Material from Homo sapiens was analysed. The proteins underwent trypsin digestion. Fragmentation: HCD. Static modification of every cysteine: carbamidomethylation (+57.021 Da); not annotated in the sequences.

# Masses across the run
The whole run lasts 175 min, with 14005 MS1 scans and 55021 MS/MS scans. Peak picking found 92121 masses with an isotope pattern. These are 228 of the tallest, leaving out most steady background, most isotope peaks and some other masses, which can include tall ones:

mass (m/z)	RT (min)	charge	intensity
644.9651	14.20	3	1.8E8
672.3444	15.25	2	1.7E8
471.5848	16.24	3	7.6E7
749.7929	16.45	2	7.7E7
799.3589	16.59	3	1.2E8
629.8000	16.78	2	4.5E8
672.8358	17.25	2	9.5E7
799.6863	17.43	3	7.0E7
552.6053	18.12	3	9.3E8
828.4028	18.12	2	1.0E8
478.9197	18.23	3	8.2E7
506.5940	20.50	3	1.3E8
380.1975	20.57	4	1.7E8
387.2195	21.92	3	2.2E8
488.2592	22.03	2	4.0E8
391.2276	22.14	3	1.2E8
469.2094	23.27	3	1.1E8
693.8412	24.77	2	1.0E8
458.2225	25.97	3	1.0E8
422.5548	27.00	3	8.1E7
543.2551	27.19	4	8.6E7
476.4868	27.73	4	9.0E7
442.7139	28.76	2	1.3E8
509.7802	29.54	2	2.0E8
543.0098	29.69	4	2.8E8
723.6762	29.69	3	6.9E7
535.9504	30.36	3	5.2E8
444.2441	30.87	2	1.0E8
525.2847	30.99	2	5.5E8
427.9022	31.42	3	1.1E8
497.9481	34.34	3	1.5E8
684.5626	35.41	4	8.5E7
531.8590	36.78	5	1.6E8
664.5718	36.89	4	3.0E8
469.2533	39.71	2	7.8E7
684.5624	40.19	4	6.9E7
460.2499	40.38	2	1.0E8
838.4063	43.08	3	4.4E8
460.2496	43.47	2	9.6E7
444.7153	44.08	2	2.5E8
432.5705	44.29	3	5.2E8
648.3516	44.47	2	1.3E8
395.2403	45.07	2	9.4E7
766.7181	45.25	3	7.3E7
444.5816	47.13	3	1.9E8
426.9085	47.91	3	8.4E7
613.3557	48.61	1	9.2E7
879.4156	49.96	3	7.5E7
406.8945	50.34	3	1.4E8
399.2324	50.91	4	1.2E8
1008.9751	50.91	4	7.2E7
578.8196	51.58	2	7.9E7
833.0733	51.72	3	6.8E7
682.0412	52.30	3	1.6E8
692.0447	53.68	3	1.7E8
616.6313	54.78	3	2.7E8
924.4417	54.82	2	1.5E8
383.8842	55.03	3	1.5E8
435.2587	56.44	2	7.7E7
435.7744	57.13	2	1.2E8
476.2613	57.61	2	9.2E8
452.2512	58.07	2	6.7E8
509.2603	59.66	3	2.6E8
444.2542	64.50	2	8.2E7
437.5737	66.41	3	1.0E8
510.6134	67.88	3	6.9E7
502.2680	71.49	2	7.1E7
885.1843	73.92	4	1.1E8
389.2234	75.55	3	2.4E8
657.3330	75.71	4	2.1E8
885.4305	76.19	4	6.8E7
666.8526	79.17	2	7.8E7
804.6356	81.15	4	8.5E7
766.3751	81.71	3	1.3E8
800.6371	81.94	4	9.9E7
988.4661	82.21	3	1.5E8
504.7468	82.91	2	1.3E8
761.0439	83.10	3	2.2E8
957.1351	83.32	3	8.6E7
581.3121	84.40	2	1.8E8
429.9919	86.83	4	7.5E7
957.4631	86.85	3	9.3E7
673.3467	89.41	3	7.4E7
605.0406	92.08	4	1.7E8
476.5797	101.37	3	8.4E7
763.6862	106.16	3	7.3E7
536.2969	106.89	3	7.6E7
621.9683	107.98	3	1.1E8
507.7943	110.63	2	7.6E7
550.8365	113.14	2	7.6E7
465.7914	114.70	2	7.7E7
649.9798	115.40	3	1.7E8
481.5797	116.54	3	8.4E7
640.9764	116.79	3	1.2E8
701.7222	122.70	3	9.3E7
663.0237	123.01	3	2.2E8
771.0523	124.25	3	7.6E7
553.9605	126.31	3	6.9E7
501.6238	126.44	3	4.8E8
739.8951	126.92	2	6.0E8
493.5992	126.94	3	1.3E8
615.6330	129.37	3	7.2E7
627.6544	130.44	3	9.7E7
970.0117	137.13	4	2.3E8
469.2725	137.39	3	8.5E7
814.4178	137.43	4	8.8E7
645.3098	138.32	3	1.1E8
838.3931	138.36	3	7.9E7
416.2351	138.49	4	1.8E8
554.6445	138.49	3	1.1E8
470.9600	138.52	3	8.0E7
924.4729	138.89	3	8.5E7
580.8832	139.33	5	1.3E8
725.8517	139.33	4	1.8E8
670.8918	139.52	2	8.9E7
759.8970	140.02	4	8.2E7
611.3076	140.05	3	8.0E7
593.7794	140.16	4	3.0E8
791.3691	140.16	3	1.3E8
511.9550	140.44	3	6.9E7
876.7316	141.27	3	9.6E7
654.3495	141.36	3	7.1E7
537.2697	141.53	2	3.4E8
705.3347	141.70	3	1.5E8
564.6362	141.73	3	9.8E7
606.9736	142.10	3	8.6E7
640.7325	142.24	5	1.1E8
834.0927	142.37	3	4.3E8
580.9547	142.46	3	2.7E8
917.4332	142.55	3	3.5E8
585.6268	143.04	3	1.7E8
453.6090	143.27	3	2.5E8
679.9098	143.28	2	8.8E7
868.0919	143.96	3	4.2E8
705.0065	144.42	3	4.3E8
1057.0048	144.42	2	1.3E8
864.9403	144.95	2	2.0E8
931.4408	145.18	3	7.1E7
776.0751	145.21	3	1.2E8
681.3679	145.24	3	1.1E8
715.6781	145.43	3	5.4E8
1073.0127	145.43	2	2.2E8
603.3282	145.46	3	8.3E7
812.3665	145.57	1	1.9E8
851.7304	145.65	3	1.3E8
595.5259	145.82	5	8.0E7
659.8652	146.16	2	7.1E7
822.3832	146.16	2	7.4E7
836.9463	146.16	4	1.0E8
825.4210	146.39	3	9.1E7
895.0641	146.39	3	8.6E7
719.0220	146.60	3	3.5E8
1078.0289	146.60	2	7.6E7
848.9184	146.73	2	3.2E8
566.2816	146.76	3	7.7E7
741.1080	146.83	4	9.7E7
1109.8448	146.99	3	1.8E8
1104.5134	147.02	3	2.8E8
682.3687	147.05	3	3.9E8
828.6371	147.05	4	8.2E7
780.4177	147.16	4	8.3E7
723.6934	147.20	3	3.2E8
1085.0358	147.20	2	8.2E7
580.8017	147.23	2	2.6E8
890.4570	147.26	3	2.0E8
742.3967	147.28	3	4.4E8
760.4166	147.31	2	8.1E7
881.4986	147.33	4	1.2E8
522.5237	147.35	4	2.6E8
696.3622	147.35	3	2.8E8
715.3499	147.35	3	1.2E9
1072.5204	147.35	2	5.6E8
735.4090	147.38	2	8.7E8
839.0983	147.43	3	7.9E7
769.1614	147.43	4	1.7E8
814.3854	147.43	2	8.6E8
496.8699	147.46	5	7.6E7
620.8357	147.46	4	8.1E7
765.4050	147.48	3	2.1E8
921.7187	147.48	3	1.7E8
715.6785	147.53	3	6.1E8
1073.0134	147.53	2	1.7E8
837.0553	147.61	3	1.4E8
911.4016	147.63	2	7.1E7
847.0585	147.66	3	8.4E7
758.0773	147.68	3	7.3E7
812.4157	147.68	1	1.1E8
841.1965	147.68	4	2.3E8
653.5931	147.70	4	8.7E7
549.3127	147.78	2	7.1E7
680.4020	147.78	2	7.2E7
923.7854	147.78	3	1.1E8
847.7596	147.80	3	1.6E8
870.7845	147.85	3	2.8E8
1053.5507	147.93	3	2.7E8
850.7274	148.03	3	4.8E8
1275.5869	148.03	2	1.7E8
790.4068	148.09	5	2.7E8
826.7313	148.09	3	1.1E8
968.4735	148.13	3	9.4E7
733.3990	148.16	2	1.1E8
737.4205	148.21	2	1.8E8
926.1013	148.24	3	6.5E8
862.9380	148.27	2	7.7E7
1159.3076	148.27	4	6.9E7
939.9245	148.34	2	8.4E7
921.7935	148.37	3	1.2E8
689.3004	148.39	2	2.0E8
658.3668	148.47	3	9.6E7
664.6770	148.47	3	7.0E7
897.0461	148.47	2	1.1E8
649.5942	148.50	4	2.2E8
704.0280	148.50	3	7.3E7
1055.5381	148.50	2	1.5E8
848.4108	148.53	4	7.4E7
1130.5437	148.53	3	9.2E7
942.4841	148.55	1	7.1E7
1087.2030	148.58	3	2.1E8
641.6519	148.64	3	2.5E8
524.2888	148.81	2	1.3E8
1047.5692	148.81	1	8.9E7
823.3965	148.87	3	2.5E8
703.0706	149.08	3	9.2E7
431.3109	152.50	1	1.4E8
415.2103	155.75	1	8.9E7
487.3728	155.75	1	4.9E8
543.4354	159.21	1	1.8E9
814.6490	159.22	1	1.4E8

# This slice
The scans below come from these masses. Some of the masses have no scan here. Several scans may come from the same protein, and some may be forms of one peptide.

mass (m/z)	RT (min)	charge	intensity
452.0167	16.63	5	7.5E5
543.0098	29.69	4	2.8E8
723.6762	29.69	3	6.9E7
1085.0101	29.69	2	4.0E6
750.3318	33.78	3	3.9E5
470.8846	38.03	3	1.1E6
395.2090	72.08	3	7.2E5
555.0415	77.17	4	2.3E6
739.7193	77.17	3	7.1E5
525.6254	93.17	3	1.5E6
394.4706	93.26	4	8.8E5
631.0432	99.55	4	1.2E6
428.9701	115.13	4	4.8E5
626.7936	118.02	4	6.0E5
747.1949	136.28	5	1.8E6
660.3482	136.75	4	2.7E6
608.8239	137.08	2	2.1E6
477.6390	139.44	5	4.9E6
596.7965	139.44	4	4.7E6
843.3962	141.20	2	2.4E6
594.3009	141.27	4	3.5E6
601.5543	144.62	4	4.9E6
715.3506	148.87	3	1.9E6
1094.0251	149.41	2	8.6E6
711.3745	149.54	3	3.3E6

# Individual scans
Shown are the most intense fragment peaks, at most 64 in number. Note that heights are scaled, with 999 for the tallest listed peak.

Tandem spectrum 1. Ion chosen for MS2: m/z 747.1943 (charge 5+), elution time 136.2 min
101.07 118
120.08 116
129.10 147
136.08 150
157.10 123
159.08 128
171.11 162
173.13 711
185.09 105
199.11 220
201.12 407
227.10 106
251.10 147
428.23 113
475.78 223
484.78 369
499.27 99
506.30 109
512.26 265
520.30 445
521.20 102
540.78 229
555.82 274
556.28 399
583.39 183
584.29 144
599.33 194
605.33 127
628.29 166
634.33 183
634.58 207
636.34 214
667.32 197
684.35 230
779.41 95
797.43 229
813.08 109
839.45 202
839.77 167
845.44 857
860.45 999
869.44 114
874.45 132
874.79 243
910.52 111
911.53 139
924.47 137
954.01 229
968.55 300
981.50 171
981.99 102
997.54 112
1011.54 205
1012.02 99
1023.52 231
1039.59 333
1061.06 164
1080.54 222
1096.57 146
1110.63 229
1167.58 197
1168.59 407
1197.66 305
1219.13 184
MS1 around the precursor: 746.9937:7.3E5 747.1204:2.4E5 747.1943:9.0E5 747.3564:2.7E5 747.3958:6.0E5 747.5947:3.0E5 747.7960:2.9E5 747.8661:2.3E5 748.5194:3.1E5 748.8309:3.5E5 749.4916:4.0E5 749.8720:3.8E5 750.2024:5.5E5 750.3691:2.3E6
First choice: TVIRLPSGSGAASPTGSAVDIRAGAISASGPELQGAGHSK with an M+1 precursor, almost certain
Annotation: 101.07: imm Q, 129.10: y1-18, 157.10: internal-PS-28, 159.08: internal-AS, 171.11: internal-AV, 173.13: a2, 185.09: internal-PS, 199.11: internal-PT, 201.12: b2, 227.10: internal-PE, 428.23: y4, 475.78: b10-18^2+, 484.78: b10^2+, 499.27: y5, 512.26: y10^2+, 520.30: b11^2+, 540.78: y11^2+, 555.82: b12^2+, 556.28: y6, 583.39: b5, 584.29: y12^2+, 599.33: b13^2+, 636.34: y20^3+, 667.32: y7-17, 684.35: y7, 779.41: y25^3+, 797.43: y8, 813.08: y26^3+, 845.44: y27^3+, 874.45: y28^3+, 874.79: y28^3+ isotope, 911.53: b9, 954.01: y20^2+, 968.55: b10, 1023.52: y10, 1039.59: b11, 1061.06: y22^2+, 1080.54: y11, 1096.57: y23^2+, 1110.63: b12, 1167.58: y12, 1168.59: y25^2+, 1197.66: b13, 1219.13: y26^2+

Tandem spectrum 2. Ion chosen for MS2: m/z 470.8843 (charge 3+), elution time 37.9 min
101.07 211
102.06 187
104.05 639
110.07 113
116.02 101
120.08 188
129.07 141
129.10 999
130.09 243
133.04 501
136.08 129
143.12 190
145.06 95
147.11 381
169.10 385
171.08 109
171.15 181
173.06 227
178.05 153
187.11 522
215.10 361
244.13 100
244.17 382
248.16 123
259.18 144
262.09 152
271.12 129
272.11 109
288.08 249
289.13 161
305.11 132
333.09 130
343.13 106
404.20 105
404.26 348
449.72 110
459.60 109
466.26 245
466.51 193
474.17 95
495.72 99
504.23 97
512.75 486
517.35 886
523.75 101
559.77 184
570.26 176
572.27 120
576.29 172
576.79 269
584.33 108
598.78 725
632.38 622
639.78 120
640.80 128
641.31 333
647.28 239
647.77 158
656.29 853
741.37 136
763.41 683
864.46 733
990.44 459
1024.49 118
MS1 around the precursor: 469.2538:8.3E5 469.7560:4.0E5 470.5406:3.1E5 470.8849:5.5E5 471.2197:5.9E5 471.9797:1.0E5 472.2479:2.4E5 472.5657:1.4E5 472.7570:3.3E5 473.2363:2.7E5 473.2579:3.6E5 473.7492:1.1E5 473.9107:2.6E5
First choice: VDGDCTMDIRTK, almost certain
Annotation: 104.05: imm M, 129.10: y1-18, 130.09: y1-17, 133.04: imm C(cam), 145.06: internal-DG-28, 147.11: y1, 173.06: internal-DG, 187.11: a2, 215.10: b2, 244.13: a3, 248.16: y2, 259.18: y4^2+, 262.09: internal-CT, 288.08: internal-DGD, 333.09: internal-GDC, 404.26: y3, 504.23: y8-17^2+, 512.75: y8^2+, 517.35: y4, 570.26: y9^2+, 598.78: y10^2+, 632.38: y5, 647.28: y11-18^2+, 647.77: y11-17^2+, 656.29: y11^2+, 763.41: y6, 864.46: y7, 1024.49: y8

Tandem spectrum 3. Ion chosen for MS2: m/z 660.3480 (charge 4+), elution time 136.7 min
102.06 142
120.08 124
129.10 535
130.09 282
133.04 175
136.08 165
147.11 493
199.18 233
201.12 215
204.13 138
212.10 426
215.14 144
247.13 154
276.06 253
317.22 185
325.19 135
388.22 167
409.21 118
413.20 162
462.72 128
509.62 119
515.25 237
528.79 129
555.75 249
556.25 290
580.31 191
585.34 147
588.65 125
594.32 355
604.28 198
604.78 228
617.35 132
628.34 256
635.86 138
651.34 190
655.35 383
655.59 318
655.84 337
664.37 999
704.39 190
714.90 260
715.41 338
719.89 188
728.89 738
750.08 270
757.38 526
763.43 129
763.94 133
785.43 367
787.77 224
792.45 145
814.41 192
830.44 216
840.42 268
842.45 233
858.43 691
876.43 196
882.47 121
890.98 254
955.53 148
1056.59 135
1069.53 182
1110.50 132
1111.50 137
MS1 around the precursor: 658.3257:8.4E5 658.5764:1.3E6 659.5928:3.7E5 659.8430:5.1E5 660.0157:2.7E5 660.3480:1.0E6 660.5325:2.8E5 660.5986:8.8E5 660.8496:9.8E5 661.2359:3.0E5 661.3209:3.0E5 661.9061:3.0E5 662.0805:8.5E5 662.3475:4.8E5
First choice: GSRVDIETPNLEGTLTGPRLGSPSGK, almost certain
Annotation: 102.06: imm E, 129.10: y1-18, 130.09: y1-17, 147.11: y1, 204.13: y2, 212.10: internal-PN, 215.14: internal-TL, 325.19: internal-PNL, 388.22: y4, 515.25: b5, 528.79: y11^2+, 585.34: y12^2+, 594.32: y18^3+, 628.34: b6, 635.86: y13^2+, 664.37: y14^2+, 719.89: y15-18^2+, 728.89: y15^2+, 757.38: b7, 785.43: y16^2+, 830.44: a8, 840.42: b8-18, 842.45: y17^2+, 858.43: b8, 882.47: y18-17^2+, 890.98: y18^2+, 955.53: y10, 1056.59: y11, 1069.53: b10

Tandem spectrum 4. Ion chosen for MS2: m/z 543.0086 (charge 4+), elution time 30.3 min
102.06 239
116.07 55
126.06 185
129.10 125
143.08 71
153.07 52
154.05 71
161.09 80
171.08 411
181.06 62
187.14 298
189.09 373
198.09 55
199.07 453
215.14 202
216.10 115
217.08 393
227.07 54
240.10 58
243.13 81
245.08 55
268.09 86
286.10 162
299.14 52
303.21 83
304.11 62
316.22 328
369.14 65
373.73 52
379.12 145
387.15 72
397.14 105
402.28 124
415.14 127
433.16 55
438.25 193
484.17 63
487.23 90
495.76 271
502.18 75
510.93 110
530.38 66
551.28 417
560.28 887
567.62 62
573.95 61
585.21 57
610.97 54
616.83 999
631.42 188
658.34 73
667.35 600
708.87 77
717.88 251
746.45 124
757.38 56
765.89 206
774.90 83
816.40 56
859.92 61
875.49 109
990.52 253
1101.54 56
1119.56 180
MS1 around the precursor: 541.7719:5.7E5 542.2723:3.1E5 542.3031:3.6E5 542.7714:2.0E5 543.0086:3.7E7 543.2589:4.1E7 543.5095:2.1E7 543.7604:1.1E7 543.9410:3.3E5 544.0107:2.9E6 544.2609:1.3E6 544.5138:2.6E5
First choice: ESSESTNTTIEDEDTKVRK, almost certain
Annotation: 102.06: a1, 129.10: y1-18, 187.14: internal-TI-28, 189.09: a2, 198.09: internal-TN-18, 199.07: b2-18, 215.14: internal-TI, 216.10: internal-TN, 217.08: b2, 227.07: internal-ED-18, 243.13: internal-IE, 245.08: internal-ED, 286.10: b3-18, 303.21: y2, 304.11: b3, 316.22: y5^2+, 373.73: y6^2+, 402.28: y3, 415.14: b4-18, 438.25: y7^2+, 495.76: y8^2+, 502.18: b5-18, 530.38: y4, 551.28: y9-18^2+, 560.28: y9^2+, 616.83: y10^2+, 631.42: y5, 658.34: y11-18^2+, 667.35: y11^2+, 708.87: y12-18^2+, 717.88: y12^2+, 746.45: y6, 765.89: y13-18^2+, 774.90: y13^2+, 859.92: y15-18^2+, 875.49: y7, 990.52: y8, 1119.56: y9

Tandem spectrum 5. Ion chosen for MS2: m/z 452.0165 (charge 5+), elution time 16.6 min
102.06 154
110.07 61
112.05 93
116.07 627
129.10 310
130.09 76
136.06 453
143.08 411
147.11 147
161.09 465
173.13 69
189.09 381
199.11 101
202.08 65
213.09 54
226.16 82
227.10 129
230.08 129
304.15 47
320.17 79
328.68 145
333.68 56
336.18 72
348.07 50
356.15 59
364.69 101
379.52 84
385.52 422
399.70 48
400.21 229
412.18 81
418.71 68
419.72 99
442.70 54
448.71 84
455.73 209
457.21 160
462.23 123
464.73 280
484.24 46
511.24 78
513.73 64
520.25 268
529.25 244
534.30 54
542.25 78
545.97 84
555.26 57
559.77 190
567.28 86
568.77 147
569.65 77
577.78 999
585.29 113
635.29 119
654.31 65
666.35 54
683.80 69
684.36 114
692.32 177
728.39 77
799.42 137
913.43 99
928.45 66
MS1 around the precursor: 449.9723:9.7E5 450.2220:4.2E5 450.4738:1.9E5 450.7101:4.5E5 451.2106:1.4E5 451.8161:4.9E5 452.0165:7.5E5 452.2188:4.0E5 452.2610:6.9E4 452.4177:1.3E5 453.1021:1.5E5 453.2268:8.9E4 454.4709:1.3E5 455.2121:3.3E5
First choice: STPKEETVNDPEEAGHRSGSK with an M+1 precursor, almost certain
Annotation: 102.06: imm E, 110.07: imm H, 129.10: y1-18, 130.09: y1-17, 147.11: y1, 161.09: a2, 189.09: b2, 199.11: b4-17^2+, 202.08: internal-ND-28, 213.09: internal-DP, 226.16: internal-PK, 227.10: internal-PE, 230.08: internal-ND, 336.18: y6^2+, 356.15: internal-PEE, 364.69: y7^2+, 385.52: y11^3+, 400.21: y8^2+, 455.73: y9-18^2+, 464.73: y9^2+, 484.24: internal-PKEE, 520.25: y10-18^2+, 529.25: y10^2+, 534.30: y5, 542.25: b10-18^2+, 568.77: y11-18^2+, 577.78: y11^2+, 585.29: internal-PKEET, 635.29: y12^2+, 654.31: b6-18, 683.80: y13-17^2+, 684.36: internal-PKEETV, 692.32: y13^2+, 799.42: y8

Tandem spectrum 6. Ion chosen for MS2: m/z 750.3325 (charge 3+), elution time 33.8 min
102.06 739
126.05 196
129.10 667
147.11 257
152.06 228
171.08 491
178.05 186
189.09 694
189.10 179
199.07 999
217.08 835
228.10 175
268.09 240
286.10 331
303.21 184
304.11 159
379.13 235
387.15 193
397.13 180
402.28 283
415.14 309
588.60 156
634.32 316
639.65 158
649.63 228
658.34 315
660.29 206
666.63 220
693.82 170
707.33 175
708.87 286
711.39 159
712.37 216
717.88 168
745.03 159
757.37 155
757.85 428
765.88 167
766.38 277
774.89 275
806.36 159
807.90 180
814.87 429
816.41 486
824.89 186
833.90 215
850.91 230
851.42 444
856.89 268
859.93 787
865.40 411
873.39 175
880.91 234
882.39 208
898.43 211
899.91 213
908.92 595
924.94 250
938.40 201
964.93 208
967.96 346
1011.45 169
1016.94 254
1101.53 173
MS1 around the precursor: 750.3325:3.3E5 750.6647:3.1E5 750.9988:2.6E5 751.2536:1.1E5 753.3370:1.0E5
Against scan 4, this peptide measures about 79.97 Da heavier. Shared peaks include scan 4's b2, b3, y2 and y3. Moved by the same mass, divided by the ion's charge: that scan's y5 to 711.39, y11^2+ to 707.33, y12^2+ to 757.85, y13^2+ to 814.87.
First choice: ESSESTNTTIEDEDT(+79.97)KVRK, more likely than not; else ESSESTNTT(+79.97)IEDEDTKVRK, less likely
Annotation (top candidate): 102.06: a1, 129.10: y1-18, 147.11: y1, 189.09: a2, 199.07: b2-18, 217.08: b2, 286.10: b3-18, 303.21: y2, 304.11: b3, 402.28: y3, 415.14: b4-18, 658.34: y11-98^2+, 707.33: y11^2+, 708.87: y12-98^2+, 711.39: y5, 757.85: y12^2+, 765.88: y13-98^2+, 766.38: y13-98^2+ isotope, 806.36: y13-17^2+, 814.87: y13^2+, 816.41: y14-98^2+, 856.89: y14-17^2+, 859.93: y15-98^2+, 865.40: y14^2+, 899.91: y15-18^2+, 908.92: y15^2+, 964.93: y16-17^2+, 967.96: y17-98^2+, 1016.94: y17^2+

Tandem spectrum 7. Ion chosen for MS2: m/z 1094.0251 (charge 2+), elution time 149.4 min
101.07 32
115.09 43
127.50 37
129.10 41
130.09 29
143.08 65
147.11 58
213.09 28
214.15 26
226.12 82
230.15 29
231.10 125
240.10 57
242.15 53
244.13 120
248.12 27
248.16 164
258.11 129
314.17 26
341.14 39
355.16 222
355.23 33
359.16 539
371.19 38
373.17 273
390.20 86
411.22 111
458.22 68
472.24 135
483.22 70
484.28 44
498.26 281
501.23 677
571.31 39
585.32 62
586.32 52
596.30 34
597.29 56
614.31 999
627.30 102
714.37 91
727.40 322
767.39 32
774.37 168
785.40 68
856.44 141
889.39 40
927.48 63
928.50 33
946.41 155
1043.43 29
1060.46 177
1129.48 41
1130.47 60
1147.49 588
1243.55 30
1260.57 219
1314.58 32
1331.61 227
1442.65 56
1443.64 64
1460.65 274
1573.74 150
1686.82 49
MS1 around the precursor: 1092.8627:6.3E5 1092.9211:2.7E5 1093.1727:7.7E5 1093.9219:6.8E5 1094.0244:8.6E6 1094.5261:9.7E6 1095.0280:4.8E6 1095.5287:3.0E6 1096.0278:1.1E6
First choice: (+43.01)-VTEQLIEAISNGDFESYTK, highly likely
Annotation: 101.07: imm Q, 115.09: a1, 129.10: y1-18, 130.09: y1-17, 143.08: b1, 147.11: y1, 213.09: internal-TE-18, 214.15: internal-QL-28, 226.12: b2-18, 230.15: y2-18, 231.10: internal-TE, 240.10: internal-EQ-18, 242.15: internal-QL, 244.13: b2, 248.16: y2, 258.11: internal-EQ, 314.17: internal-IEA, 341.14: internal-TEQ-18, 355.16: b3-18, 359.16: internal-TEQ, 371.19: internal-EQL, 373.17: b3, 411.22: y3, 472.24: internal-TEQL, 483.22: b4-18, 484.28: internal-EQLI, 498.26: y4, 501.23: b4, 586.32: a5, 596.30: b5-18, 597.29: b5-17, 614.31: b5, 627.30: y5, 727.40: b6, 774.37: y6, 856.44: b7, 889.39: y7, 927.48: b8, 946.41: y8, 1043.43: y9-17, 1060.46: y9, 1129.48: y10-18, 1130.47: y10-17, 1147.49: y10, 1243.55: y11-17, 1260.57: y11, 1314.58: y12-17, 1331.61: y12, 1442.65: y13-18, 1443.64: y13-17, 1460.65: y13, 1573.74: y14, 1686.82: y15

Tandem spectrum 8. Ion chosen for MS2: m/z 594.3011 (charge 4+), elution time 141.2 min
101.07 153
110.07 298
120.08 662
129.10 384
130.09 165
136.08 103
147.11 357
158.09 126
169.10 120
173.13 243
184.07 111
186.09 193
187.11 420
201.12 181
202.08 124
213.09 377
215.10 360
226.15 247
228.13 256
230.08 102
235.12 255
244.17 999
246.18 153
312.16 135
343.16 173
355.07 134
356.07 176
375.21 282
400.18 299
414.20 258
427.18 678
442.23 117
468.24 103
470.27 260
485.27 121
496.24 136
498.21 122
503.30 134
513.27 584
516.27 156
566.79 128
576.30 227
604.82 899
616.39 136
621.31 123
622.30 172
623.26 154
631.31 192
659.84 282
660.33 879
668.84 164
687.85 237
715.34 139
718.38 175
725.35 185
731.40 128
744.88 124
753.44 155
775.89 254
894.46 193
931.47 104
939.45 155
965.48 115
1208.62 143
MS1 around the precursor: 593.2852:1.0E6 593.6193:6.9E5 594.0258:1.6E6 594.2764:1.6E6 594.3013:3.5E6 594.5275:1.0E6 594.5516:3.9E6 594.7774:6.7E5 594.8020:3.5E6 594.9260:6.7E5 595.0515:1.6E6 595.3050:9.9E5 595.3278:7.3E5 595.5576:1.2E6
First choice: VDINAPDVDVQGPDWHLKMPK, almost certain
Annotation: 101.07: imm Q, 110.07: imm H, 129.10: y1-18, 130.09: y1-17, 147.11: y1, 158.09: internal-NA-28, 169.10: internal-AP, 186.09: internal-NA, 187.11: a2, 213.09: internal-PD, 215.10: b2, 226.15: y2-18, 228.13: internal-IN, 244.17: y2, 312.16: internal-PDV, 343.16: internal-DIN, 375.21: y3, 400.18: internal-DVQG, 414.20: internal-DINA, 427.18: internal-PDVD, 442.23: b4, 470.27: y7^2+, 485.27: a5, 496.24: b5-17, 503.30: y4, 513.27: b5, 576.30: y9^2+, 604.82: y10^2+, 616.39: y5, 621.31: y16^3+, 659.84: y11-18^2+, 660.33: y11-17^2+, 668.84: y11^2+, 718.38: y12^2+, 725.35: b7, 753.44: y6, 775.89: y13^2+, 931.47: y16^2+, 939.45: b9, 1208.62: y10

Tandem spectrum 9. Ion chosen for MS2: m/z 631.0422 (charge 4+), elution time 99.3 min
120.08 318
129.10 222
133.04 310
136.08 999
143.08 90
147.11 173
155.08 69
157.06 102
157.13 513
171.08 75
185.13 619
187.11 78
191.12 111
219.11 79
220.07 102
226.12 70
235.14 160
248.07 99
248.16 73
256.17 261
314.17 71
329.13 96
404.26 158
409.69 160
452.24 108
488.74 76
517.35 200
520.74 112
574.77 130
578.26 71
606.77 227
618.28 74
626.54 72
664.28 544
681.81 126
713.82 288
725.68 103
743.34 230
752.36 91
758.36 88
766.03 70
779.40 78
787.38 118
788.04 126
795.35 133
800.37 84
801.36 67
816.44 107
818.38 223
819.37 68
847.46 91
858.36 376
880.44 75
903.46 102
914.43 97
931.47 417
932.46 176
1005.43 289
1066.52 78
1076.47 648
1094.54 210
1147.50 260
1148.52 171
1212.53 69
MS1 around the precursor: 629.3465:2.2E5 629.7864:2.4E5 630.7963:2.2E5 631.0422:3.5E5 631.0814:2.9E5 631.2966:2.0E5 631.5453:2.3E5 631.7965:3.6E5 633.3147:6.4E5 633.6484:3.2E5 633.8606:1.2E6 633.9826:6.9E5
First choice: CSVIRDSLYVDGDCTM(+15.99)DIRTK with an M+1 precursor, almost certain
Annotation: 129.10: y1-18, 133.04: a1, 136.08: imm Y, 147.11: y1, 187.11: internal-SV, 220.07: a2, 248.07: b2, 248.16: y2, 329.13: b3-18, 404.26: y3, 409.69: b7^2+, 488.74: y8-64^2+, 517.35: y4, 520.74: y8^2+, 574.77: y10-64^2+, 578.26: y9^2+, 606.77: y10^2+, 626.54: parent-17^4+, 664.28: y11^2+, 681.81: y12-64^2+, 713.82: y12^2+, 758.36: y19^3+, 779.40: y6, 787.38: y20^3+, 795.35: y13^2+, 800.37: b7-18, 801.36: b7-17, 818.38: b7, 880.44: y7, 914.43: b8-17, 931.47: b8, 1094.54: b9, 1212.53: y10

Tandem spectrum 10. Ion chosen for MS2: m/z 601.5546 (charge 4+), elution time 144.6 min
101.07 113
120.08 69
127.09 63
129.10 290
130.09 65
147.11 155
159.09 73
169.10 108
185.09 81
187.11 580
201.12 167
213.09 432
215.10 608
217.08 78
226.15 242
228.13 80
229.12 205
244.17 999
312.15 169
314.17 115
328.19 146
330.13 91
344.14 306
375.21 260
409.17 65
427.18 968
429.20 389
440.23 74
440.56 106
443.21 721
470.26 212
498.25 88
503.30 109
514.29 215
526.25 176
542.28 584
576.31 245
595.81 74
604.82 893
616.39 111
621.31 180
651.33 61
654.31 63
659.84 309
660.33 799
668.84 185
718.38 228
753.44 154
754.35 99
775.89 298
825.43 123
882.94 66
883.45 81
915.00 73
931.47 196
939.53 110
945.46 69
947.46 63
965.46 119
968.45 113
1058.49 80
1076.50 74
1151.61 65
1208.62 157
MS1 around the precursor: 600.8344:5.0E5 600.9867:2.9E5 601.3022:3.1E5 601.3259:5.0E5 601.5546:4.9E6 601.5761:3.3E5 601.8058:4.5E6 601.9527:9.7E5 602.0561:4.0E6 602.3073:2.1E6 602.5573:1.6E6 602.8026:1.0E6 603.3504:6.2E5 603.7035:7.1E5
First choice: VDIDVPDVDVQGPDWHLKMPK, almost certain
Annotation: 101.07: imm Q, 129.10: y1-18, 130.09: y1-17, 147.11: y1, 159.09: imm W, 185.09: internal-PD-28, 187.11: a2, 201.12: internal-DI-28, 213.09: internal-PD, 215.10: b2, 226.15: y2-18, 228.13: internal-VQ, 229.12: internal-DI, 244.17: y2, 312.15: internal-DVP, 314.17: internal-VDV, 328.19: b3, 330.13: internal-DVD, 344.14: internal-DID, 375.21: y3, 427.18: internal-DVPD, 429.20: internal-DVDV, 443.21: b4, 470.26: y7^2+, 503.30: y4, 514.29: a5, 526.25: internal-PDVDV, 542.28: b5, 576.31: y9^2+, 595.81: y10-18^2+, 604.82: y10^2+, 616.39: y5, 621.31: y16^3+, 654.31: internal-PDVDVQ, 659.84: y11-18^2+, 660.33: y11-17^2+, 668.84: y11^2+, 718.38: y12^2+, 753.44: y6, 775.89: y13^2+, 825.43: y14^2+, 882.94: y15^2+, 883.45: y15^2+ isotope, 931.47: y16^2+, 939.53: y7, 968.45: b9, 1151.61: y9, 1208.62: y10

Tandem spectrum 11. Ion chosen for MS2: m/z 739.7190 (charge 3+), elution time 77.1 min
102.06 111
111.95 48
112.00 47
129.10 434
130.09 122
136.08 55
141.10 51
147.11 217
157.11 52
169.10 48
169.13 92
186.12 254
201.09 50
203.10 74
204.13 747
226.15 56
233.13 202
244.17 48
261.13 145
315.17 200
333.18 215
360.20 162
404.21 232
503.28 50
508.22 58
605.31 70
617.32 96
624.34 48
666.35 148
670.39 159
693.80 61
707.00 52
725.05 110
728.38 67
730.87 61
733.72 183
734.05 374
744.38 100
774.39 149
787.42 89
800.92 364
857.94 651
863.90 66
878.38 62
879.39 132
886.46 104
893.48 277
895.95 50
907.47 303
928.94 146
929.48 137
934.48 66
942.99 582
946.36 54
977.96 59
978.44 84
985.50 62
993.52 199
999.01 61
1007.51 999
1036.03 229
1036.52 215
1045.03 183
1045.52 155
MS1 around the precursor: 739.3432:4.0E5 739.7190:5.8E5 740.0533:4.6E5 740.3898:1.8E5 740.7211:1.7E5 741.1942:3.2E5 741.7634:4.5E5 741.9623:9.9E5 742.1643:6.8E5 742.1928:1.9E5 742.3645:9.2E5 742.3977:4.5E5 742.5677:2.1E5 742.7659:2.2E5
First choice: RATVLESEGTRESAINVAEGK, almost certain
Annotation: 102.06: imm E, 129.10: y1-18, 130.09: y1-17, 147.11: y1, 186.12: y2-18, 201.09: internal-AE, 204.13: y2, 315.17: y3-18, 333.18: y3, 404.21: y4, 503.28: y5, 617.32: y6, 666.35: y13^2+, 670.39: b6, 730.87: y14^2+, 733.72: parent-18^3+, 734.05: parent-17^3+, 744.38: b14^2+, 774.39: y15^2+, 800.92: b15^2+, 857.94: b16^2+, 886.46: b8, 907.47: b17^2+, 934.48: b18-17^2+, 942.99: b18^2+, 999.01: b19-17^2+, 1007.51: b19^2+, 1036.03: b20^2+

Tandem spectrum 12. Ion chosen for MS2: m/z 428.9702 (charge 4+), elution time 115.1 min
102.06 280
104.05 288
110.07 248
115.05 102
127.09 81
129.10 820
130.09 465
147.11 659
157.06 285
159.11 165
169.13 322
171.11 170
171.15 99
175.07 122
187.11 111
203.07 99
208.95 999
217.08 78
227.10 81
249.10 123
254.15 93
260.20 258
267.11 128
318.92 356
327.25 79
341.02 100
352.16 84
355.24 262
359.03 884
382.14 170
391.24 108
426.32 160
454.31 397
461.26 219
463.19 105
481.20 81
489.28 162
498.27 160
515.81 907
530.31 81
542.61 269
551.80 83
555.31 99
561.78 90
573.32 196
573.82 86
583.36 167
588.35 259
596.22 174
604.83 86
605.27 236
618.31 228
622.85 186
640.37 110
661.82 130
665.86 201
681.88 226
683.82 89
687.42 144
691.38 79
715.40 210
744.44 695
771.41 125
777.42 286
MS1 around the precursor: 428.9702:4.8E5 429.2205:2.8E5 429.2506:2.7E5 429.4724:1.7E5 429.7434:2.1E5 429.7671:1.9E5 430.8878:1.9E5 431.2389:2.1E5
First choice: SDEHVDVRVDGLMLK, almost certain
Annotation: 102.06: imm E, 104.05: imm M, 110.07: imm H, 129.10: y1-18, 130.09: y1-17, 147.11: y1, 175.07: a2, 203.07: b2, 260.20: y2, 352.16: internal-HVD, 355.24: internal-VRV, 382.14: internal-DEH, 391.24: y3, 461.26: y12^3+, 481.20: internal-DEHV, 515.81: y9^2+, 542.61: y14^3+, 573.32: y10^2+, 605.27: b11^2+, 622.85: y11^2+, 661.82: b12^2+, 691.38: y12^2+
Probable second peptide in the scan: IGVVGWVK (2+), giving 171.11: b2, 489.28: y4, 588.35: y5, 687.42: y6, 744.44: y7

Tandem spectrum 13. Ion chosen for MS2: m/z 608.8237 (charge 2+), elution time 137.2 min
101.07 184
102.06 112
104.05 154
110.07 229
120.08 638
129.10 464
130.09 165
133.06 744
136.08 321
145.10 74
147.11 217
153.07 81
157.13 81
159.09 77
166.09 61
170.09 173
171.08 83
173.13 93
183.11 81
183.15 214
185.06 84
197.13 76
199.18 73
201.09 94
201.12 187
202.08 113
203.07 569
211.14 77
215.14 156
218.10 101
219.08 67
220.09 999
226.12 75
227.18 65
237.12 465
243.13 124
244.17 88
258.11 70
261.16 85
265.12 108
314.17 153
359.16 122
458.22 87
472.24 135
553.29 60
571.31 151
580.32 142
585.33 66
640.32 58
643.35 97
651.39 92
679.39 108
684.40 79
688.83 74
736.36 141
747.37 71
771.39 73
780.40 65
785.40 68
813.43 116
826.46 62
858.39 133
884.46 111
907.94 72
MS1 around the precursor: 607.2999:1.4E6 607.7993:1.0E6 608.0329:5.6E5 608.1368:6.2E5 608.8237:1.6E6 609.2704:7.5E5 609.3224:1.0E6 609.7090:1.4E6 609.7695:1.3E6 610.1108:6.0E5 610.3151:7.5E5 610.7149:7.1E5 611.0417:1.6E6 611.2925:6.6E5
First choice: VTEQLIEAISN, almost certain
Annotation: 101.07: imm Q, 102.06: imm E, 133.06: y1, 173.13: a2, 183.11: b2-18, 201.12: b2, 202.08: y2-18, 203.07: y2-17, 220.09: y2, 314.17: internal-IEA, 359.16: internal-TEQ, 458.22: b4, 472.24: internal-TEQL, 553.29: b5-18, 571.31: b5, 684.40: b6, 813.43: b7, 884.46: b8

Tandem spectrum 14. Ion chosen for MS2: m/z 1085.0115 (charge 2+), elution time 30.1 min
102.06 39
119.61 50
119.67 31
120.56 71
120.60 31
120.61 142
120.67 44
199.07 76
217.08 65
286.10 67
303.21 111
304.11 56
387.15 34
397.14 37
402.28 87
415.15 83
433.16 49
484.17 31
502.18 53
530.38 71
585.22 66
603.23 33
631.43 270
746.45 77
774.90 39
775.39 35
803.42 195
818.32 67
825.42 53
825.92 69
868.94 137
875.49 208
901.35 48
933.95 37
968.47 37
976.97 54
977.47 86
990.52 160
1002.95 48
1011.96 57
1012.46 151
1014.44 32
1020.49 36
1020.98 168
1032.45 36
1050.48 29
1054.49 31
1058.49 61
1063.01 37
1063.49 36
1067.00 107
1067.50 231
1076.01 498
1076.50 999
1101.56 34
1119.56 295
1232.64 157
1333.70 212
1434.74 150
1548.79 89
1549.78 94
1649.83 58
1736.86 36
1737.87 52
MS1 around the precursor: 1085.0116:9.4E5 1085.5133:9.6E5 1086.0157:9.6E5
The same neutral mass as scan 4, in a different charge state and at about the same time. Shared peaks include scan 4's y3, y4, y5, y6, y7, y8, y9 and y13^2+.
First choice: ESSESTNTTIEDEDTKVRK, almost certain
Annotation: 102.06: a1, 199.07: b2-18, 217.08: b2, 286.10: b3-18, 303.21: y2, 304.11: b3, 402.28: y3, 415.15: b4-18, 433.16: b4, 502.18: b5-18, 530.38: y4, 631.43: y5, 746.45: y6, 774.90: y13^2+, 818.32: b8-18, 825.42: y14^2+, 825.92: y14^2+ isotope, 868.94: y15^2+, 875.49: y7, 968.47: y17-17^2+, 976.97: y17^2+, 977.47: y17^2+ isotope, 990.52: y8, 1002.95: b18-18^2+, 1011.96: b18^2+, 1020.49: y18^2+, 1032.45: b10-18, 1076.01: parent-18^2+, 1076.50: parent-17^2+, 1101.56: y9-18, 1119.56: y9, 1232.64: y10, 1333.70: y11, 1434.74: y12, 1548.79: y13, 1649.83: y14, 1736.86: y15, 1737.87: y15 isotope

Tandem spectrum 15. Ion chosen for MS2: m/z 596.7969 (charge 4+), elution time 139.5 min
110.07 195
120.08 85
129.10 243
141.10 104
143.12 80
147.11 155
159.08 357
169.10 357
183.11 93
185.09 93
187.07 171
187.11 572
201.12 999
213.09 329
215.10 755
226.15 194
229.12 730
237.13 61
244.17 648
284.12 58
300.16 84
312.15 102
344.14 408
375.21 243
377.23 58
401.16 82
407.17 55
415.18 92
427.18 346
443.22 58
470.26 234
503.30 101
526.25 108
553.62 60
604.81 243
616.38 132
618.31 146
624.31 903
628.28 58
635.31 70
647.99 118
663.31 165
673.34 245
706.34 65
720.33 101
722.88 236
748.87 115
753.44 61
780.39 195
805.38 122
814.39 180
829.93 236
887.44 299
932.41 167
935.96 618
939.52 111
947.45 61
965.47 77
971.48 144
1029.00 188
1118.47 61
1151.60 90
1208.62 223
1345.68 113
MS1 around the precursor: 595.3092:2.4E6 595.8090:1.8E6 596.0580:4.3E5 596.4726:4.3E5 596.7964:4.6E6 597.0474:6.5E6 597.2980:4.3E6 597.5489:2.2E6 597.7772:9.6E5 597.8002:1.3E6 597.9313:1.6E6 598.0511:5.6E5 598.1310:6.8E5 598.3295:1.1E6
First choice: VDIDAPDVDVHGPDWHLKMPK, almost certain
Annotation: 110.07: imm H, 129.10: y1-18, 141.10: internal-AP-28, 147.11: y1, 159.08: internal-DA-28, 169.10: internal-AP, 185.09: internal-PD-28, 187.07: internal-DA, 187.11: a2, 201.12: internal-DI-28, 213.09: internal-PD, 215.10: b2, 226.15: y2-18, 229.12: internal-DI, 237.13: internal-VH, 244.17: y2, 284.12: internal-DAP, 300.16: internal-IDA, 312.15: internal-PDV, 344.14: internal-DID, 375.21: y3, 377.23: y6^2+, 407.17: internal-HGPD, 415.18: internal-DIDA, 427.18: internal-PDVD, 443.22: b4, 470.26: y7^2+, 503.30: y4, 526.25: internal-PDVDV, 553.62: y14^3+, 604.81: y10^2+, 616.38: y5, 624.31: y16^3+, 647.99: y17^3+, 663.31: internal-PDVDVH, 673.34: y11^2+, 722.88: y12^2+, 753.44: y6, 780.39: y13^2+, 829.93: y14^2+, 887.44: y15^2+, 935.96: y16^2+, 939.52: y7, 971.48: y17^2+, 1029.00: y18^2+, 1151.60: y9, 1208.62: y10, 1345.68: y11

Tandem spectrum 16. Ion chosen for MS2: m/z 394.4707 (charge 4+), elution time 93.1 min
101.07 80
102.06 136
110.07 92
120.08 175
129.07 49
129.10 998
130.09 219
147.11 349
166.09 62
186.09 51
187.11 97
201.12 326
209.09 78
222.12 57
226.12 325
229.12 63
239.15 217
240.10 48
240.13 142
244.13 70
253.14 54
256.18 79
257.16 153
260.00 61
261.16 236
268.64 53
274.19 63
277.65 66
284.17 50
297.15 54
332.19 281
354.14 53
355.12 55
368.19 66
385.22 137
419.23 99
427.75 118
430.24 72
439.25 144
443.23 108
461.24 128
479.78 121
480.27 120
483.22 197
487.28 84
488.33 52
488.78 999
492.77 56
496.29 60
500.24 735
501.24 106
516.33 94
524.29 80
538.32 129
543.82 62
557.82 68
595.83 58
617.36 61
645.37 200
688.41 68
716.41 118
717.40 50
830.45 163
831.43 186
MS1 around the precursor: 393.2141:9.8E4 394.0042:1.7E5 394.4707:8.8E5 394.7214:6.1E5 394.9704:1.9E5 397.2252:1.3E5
First choice: KQQDVVRFLEANK, almost certain
Annotation: 101.07: imm Q, 102.06: imm E, 120.08: b2-18^2+, 129.10: y1-18, 130.09: y1-17, 147.11: y1, 186.09: internal-AN, 239.15: b2-18, 240.13: b2-17, 244.13: y2-17, 256.18: internal-VR, 257.16: b2, 261.16: y2, 332.19: y3, 368.19: b3-17, 385.22: b3, 419.23: b7-17^2+, 427.75: b7^2+, 430.24: y7-18^2+, 439.25: y7^2+, 443.23: y4-18, 461.24: y4, 479.78: y8-18^2+, 480.27: y8-17^2+, 483.22: b4-17, 488.78: y8^2+, 492.77: b8-17^2+, 500.24: b4, 516.33: internal-VRFL, 538.32: y9^2+, 557.82: b9^2+, 595.83: y10^2+

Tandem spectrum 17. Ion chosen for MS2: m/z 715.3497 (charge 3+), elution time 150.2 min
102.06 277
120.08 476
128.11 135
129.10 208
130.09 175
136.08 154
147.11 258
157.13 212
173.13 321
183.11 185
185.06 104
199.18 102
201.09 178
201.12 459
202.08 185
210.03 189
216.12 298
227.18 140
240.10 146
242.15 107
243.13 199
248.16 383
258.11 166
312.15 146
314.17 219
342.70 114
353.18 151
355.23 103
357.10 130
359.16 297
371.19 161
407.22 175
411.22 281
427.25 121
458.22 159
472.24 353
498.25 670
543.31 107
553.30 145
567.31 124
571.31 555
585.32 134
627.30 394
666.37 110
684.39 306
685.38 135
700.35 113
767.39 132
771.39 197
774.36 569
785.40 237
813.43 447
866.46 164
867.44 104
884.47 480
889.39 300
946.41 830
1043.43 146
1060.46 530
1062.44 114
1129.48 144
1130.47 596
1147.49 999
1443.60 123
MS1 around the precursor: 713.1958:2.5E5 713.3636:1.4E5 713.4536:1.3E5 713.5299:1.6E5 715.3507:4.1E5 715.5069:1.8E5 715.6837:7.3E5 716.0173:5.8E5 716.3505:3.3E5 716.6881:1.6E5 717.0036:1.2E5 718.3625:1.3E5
Compared with scan 7, this peptide measures about 43.01 Da lighter. The peaks in common include scan 7's y3, y4, y5, y6, y7, y8, y9 and y10. Shifted by that mass: scan 7's b2 to 201.12, b4 to 458.22, b5 to 571.31, b6 to 684.39, b7 to 813.43.
First choice: VTEQLIEAISNGDFESYTK, almost certain
Annotation: 102.06: imm E, 120.08: imm F, 129.10: y1-18, 130.09: y1-17, 136.08: imm Y, 147.11: y1, 173.13: a2, 183.11: b2-18, 199.18: internal-LI-28, 201.09: internal-EA, 201.12: b2, 202.08: internal-SN, 227.18: internal-LI, 240.10: internal-EQ-18, 242.15: internal-QL, 243.13: internal-IE, 248.16: y2, 258.11: internal-EQ, 312.15: b3-18, 314.17: internal-IEA, 353.18: internal-EQL-18, 355.23: internal-QLI, 359.16: internal-TEQ, 371.19: internal-EQL, 411.22: y3, 427.25: internal-LIEA, 458.22: b4, 472.24: internal-TEQL, 498.25: y4, 543.31: a5, 553.30: b5-18, 571.31: b5, 627.30: y5, 666.37: b6-18, 684.39: b6, 774.36: y6, 813.43: b7, 866.46: b8-18, 867.44: b8-17, 884.47: b8, 889.39: y7, 946.41: y8, 1043.43: y9-17, 1060.46: y9, 1129.48: y10-18, 1130.47: y10-17, 1147.49: y10

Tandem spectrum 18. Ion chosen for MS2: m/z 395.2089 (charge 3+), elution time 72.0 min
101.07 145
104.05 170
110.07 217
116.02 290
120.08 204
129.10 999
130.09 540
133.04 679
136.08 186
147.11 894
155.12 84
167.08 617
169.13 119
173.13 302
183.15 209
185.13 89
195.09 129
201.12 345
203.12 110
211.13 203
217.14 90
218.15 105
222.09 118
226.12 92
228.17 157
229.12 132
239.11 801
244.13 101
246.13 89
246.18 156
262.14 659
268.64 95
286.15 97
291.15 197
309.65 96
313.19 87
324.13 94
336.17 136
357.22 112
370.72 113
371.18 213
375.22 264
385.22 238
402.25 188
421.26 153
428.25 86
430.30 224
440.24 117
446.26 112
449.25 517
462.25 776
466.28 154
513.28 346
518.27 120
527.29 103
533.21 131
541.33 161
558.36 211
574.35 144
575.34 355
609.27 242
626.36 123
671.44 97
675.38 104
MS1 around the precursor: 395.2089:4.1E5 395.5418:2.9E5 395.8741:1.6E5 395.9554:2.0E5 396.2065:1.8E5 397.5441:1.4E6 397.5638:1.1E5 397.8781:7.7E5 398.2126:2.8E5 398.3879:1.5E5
First choice: THPICLSLDK, almost certain
Annotation: 110.07: imm H, 129.10: y1-18, 130.09: y1-17, 133.04: imm C(cam), 147.11: y1, 239.11: b2, 244.13: y2-18, 262.14: y2, 336.17: b3, 371.18: internal-PIC, 375.22: y3, 421.26: a4, 449.25: b4, 462.25: y4, 575.34: y5

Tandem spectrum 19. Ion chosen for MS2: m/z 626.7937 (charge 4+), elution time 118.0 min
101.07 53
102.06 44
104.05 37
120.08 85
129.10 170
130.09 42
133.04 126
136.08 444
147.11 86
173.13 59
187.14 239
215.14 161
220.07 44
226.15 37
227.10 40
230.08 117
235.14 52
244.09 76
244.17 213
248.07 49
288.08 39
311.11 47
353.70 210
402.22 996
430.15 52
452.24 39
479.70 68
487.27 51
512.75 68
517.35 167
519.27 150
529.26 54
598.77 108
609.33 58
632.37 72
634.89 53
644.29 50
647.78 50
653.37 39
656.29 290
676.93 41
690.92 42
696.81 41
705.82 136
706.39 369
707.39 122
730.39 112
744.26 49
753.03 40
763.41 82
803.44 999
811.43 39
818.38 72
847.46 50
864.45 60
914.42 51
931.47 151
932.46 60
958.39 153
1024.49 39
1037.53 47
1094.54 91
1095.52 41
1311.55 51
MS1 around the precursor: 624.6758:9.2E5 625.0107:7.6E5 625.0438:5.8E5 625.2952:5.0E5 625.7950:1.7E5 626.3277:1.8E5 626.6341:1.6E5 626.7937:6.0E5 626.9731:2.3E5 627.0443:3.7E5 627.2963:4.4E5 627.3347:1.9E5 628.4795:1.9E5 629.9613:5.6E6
Compared with scan 2, this peptide measures about 1093.51 Da heavier. The peaks in common include that scan's y4, y5, y6, y7, y8, y8^2+, y10^2+ and y11^2+.
First choice: CSVIRDSLYVDGDCTMDIRTK, almost certain
Annotation: 104.05: imm M, 129.10: y1-18, 130.09: y1-17, 133.04: a1, 136.08: imm Y, 147.11: y1, 220.07: a2, 248.07: b2, 288.08: internal-DGD, 512.75: y8^2+, 517.35: y4, 598.77: y10^2+, 632.37: y5, 647.78: y11-17^2+, 656.29: y11^2+, 696.81: y12-18^2+, 705.82: y12^2+, 753.03: y19^3+, 763.41: y6, 818.38: b7, 864.45: y7, 914.42: b8-17, 931.47: b8, 1024.49: y8, 1094.54: b9, 1311.55: y11

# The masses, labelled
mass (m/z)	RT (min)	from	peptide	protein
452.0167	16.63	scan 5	STPKEETVNDPEEAGHRSGSK with an M+1 precursor	NOP56
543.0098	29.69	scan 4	ESSESTNTTIEDEDTKVRK	CAMK2A
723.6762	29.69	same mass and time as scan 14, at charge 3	ESSESTNTTIEDEDTKVRK	CAMK2A
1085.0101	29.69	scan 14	ESSESTNTTIEDEDTKVRK	CAMK2A
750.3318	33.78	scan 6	ESSESTNTTIEDEDT(+79.97)KVRK (site uncertain)	CAMK2A
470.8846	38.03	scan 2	VDGDCTMDIRTK	PFN2
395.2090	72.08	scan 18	THPICLSLDK	BLTP3B
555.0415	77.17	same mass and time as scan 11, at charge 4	RATVLESEGTRESAINVAEGK	STOML2
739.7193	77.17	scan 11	RATVLESEGTRESAINVAEGK	STOML2
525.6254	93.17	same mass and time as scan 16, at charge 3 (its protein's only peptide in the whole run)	KQQDVVRFLEANK	SH3BGRL2 (rests on one peptide)
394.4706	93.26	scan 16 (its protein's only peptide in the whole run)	KQQDVVRFLEANK	SH3BGRL2 (rests on one peptide)
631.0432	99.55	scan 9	CSVIRDSLYVDGDCTM(+15.99)DIRTK with an M+1 precursor	PFN2
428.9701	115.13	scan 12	SDEHVDVRVDGLMLK	BLTP3B
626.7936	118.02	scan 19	CSVIRDSLYVDGDCTMDIRTK	PFN2
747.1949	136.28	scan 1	TVIRLPSGSGAASPTGSAVDIRAGAISASGPELQGAGHSK with an M+1 precursor	AHNAK
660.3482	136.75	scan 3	GSRVDIETPNLEGTLTGPRLGSPSGK	AHNAK
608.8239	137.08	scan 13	VTEQLIEAISN	CAMK2A
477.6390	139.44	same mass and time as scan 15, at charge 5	VDIDAPDVDVHGPDWHLKMPK	AHNAK
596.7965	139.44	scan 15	VDIDAPDVDVHGPDWHLKMPK	AHNAK
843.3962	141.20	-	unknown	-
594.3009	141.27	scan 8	VDINAPDVDVQGPDWHLKMPK	AHNAK
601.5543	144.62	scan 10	VDIDVPDVDVQGPDWHLKMPK	AHNAK
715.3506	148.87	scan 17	VTEQLIEAISNGDFESYTK	CAMK2A
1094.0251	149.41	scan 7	(+43.01)-VTEQLIEAISNGDFESYTK	CAMK2A
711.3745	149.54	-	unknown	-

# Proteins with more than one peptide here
- Scans 1, 3, 8, 10 and 15: 5 peptides of Neuroblast differentiation-associated protein AHNAK (AHNAK, Q09666). These scans cover residues 204-243, 538-563, 731-751, 3132-3152 and 4170-4190 of its 5890 residues.
- Scans 2, 9 and 19: 2 peptides of Profilin-2 (PFN2, P35080). These scans cover residues 71-91 of its 140 residues.
- Scans 4, 6, 7, 13, 14 and 17: 3 peptides of Calcium/calmodulin-dependent protein kinase type II subunit alpha (CAMK2A, Q9UQM7). These scans cover residues 329-347 and 353-371 of its 478 residues.
- Scans 12 and 18: 2 peptides of Bridge-like lipid transfer protein family member 3B (BLTP3B, A0JNW5). These scans cover residues 77-86 and 567-581 of its 1464 residues.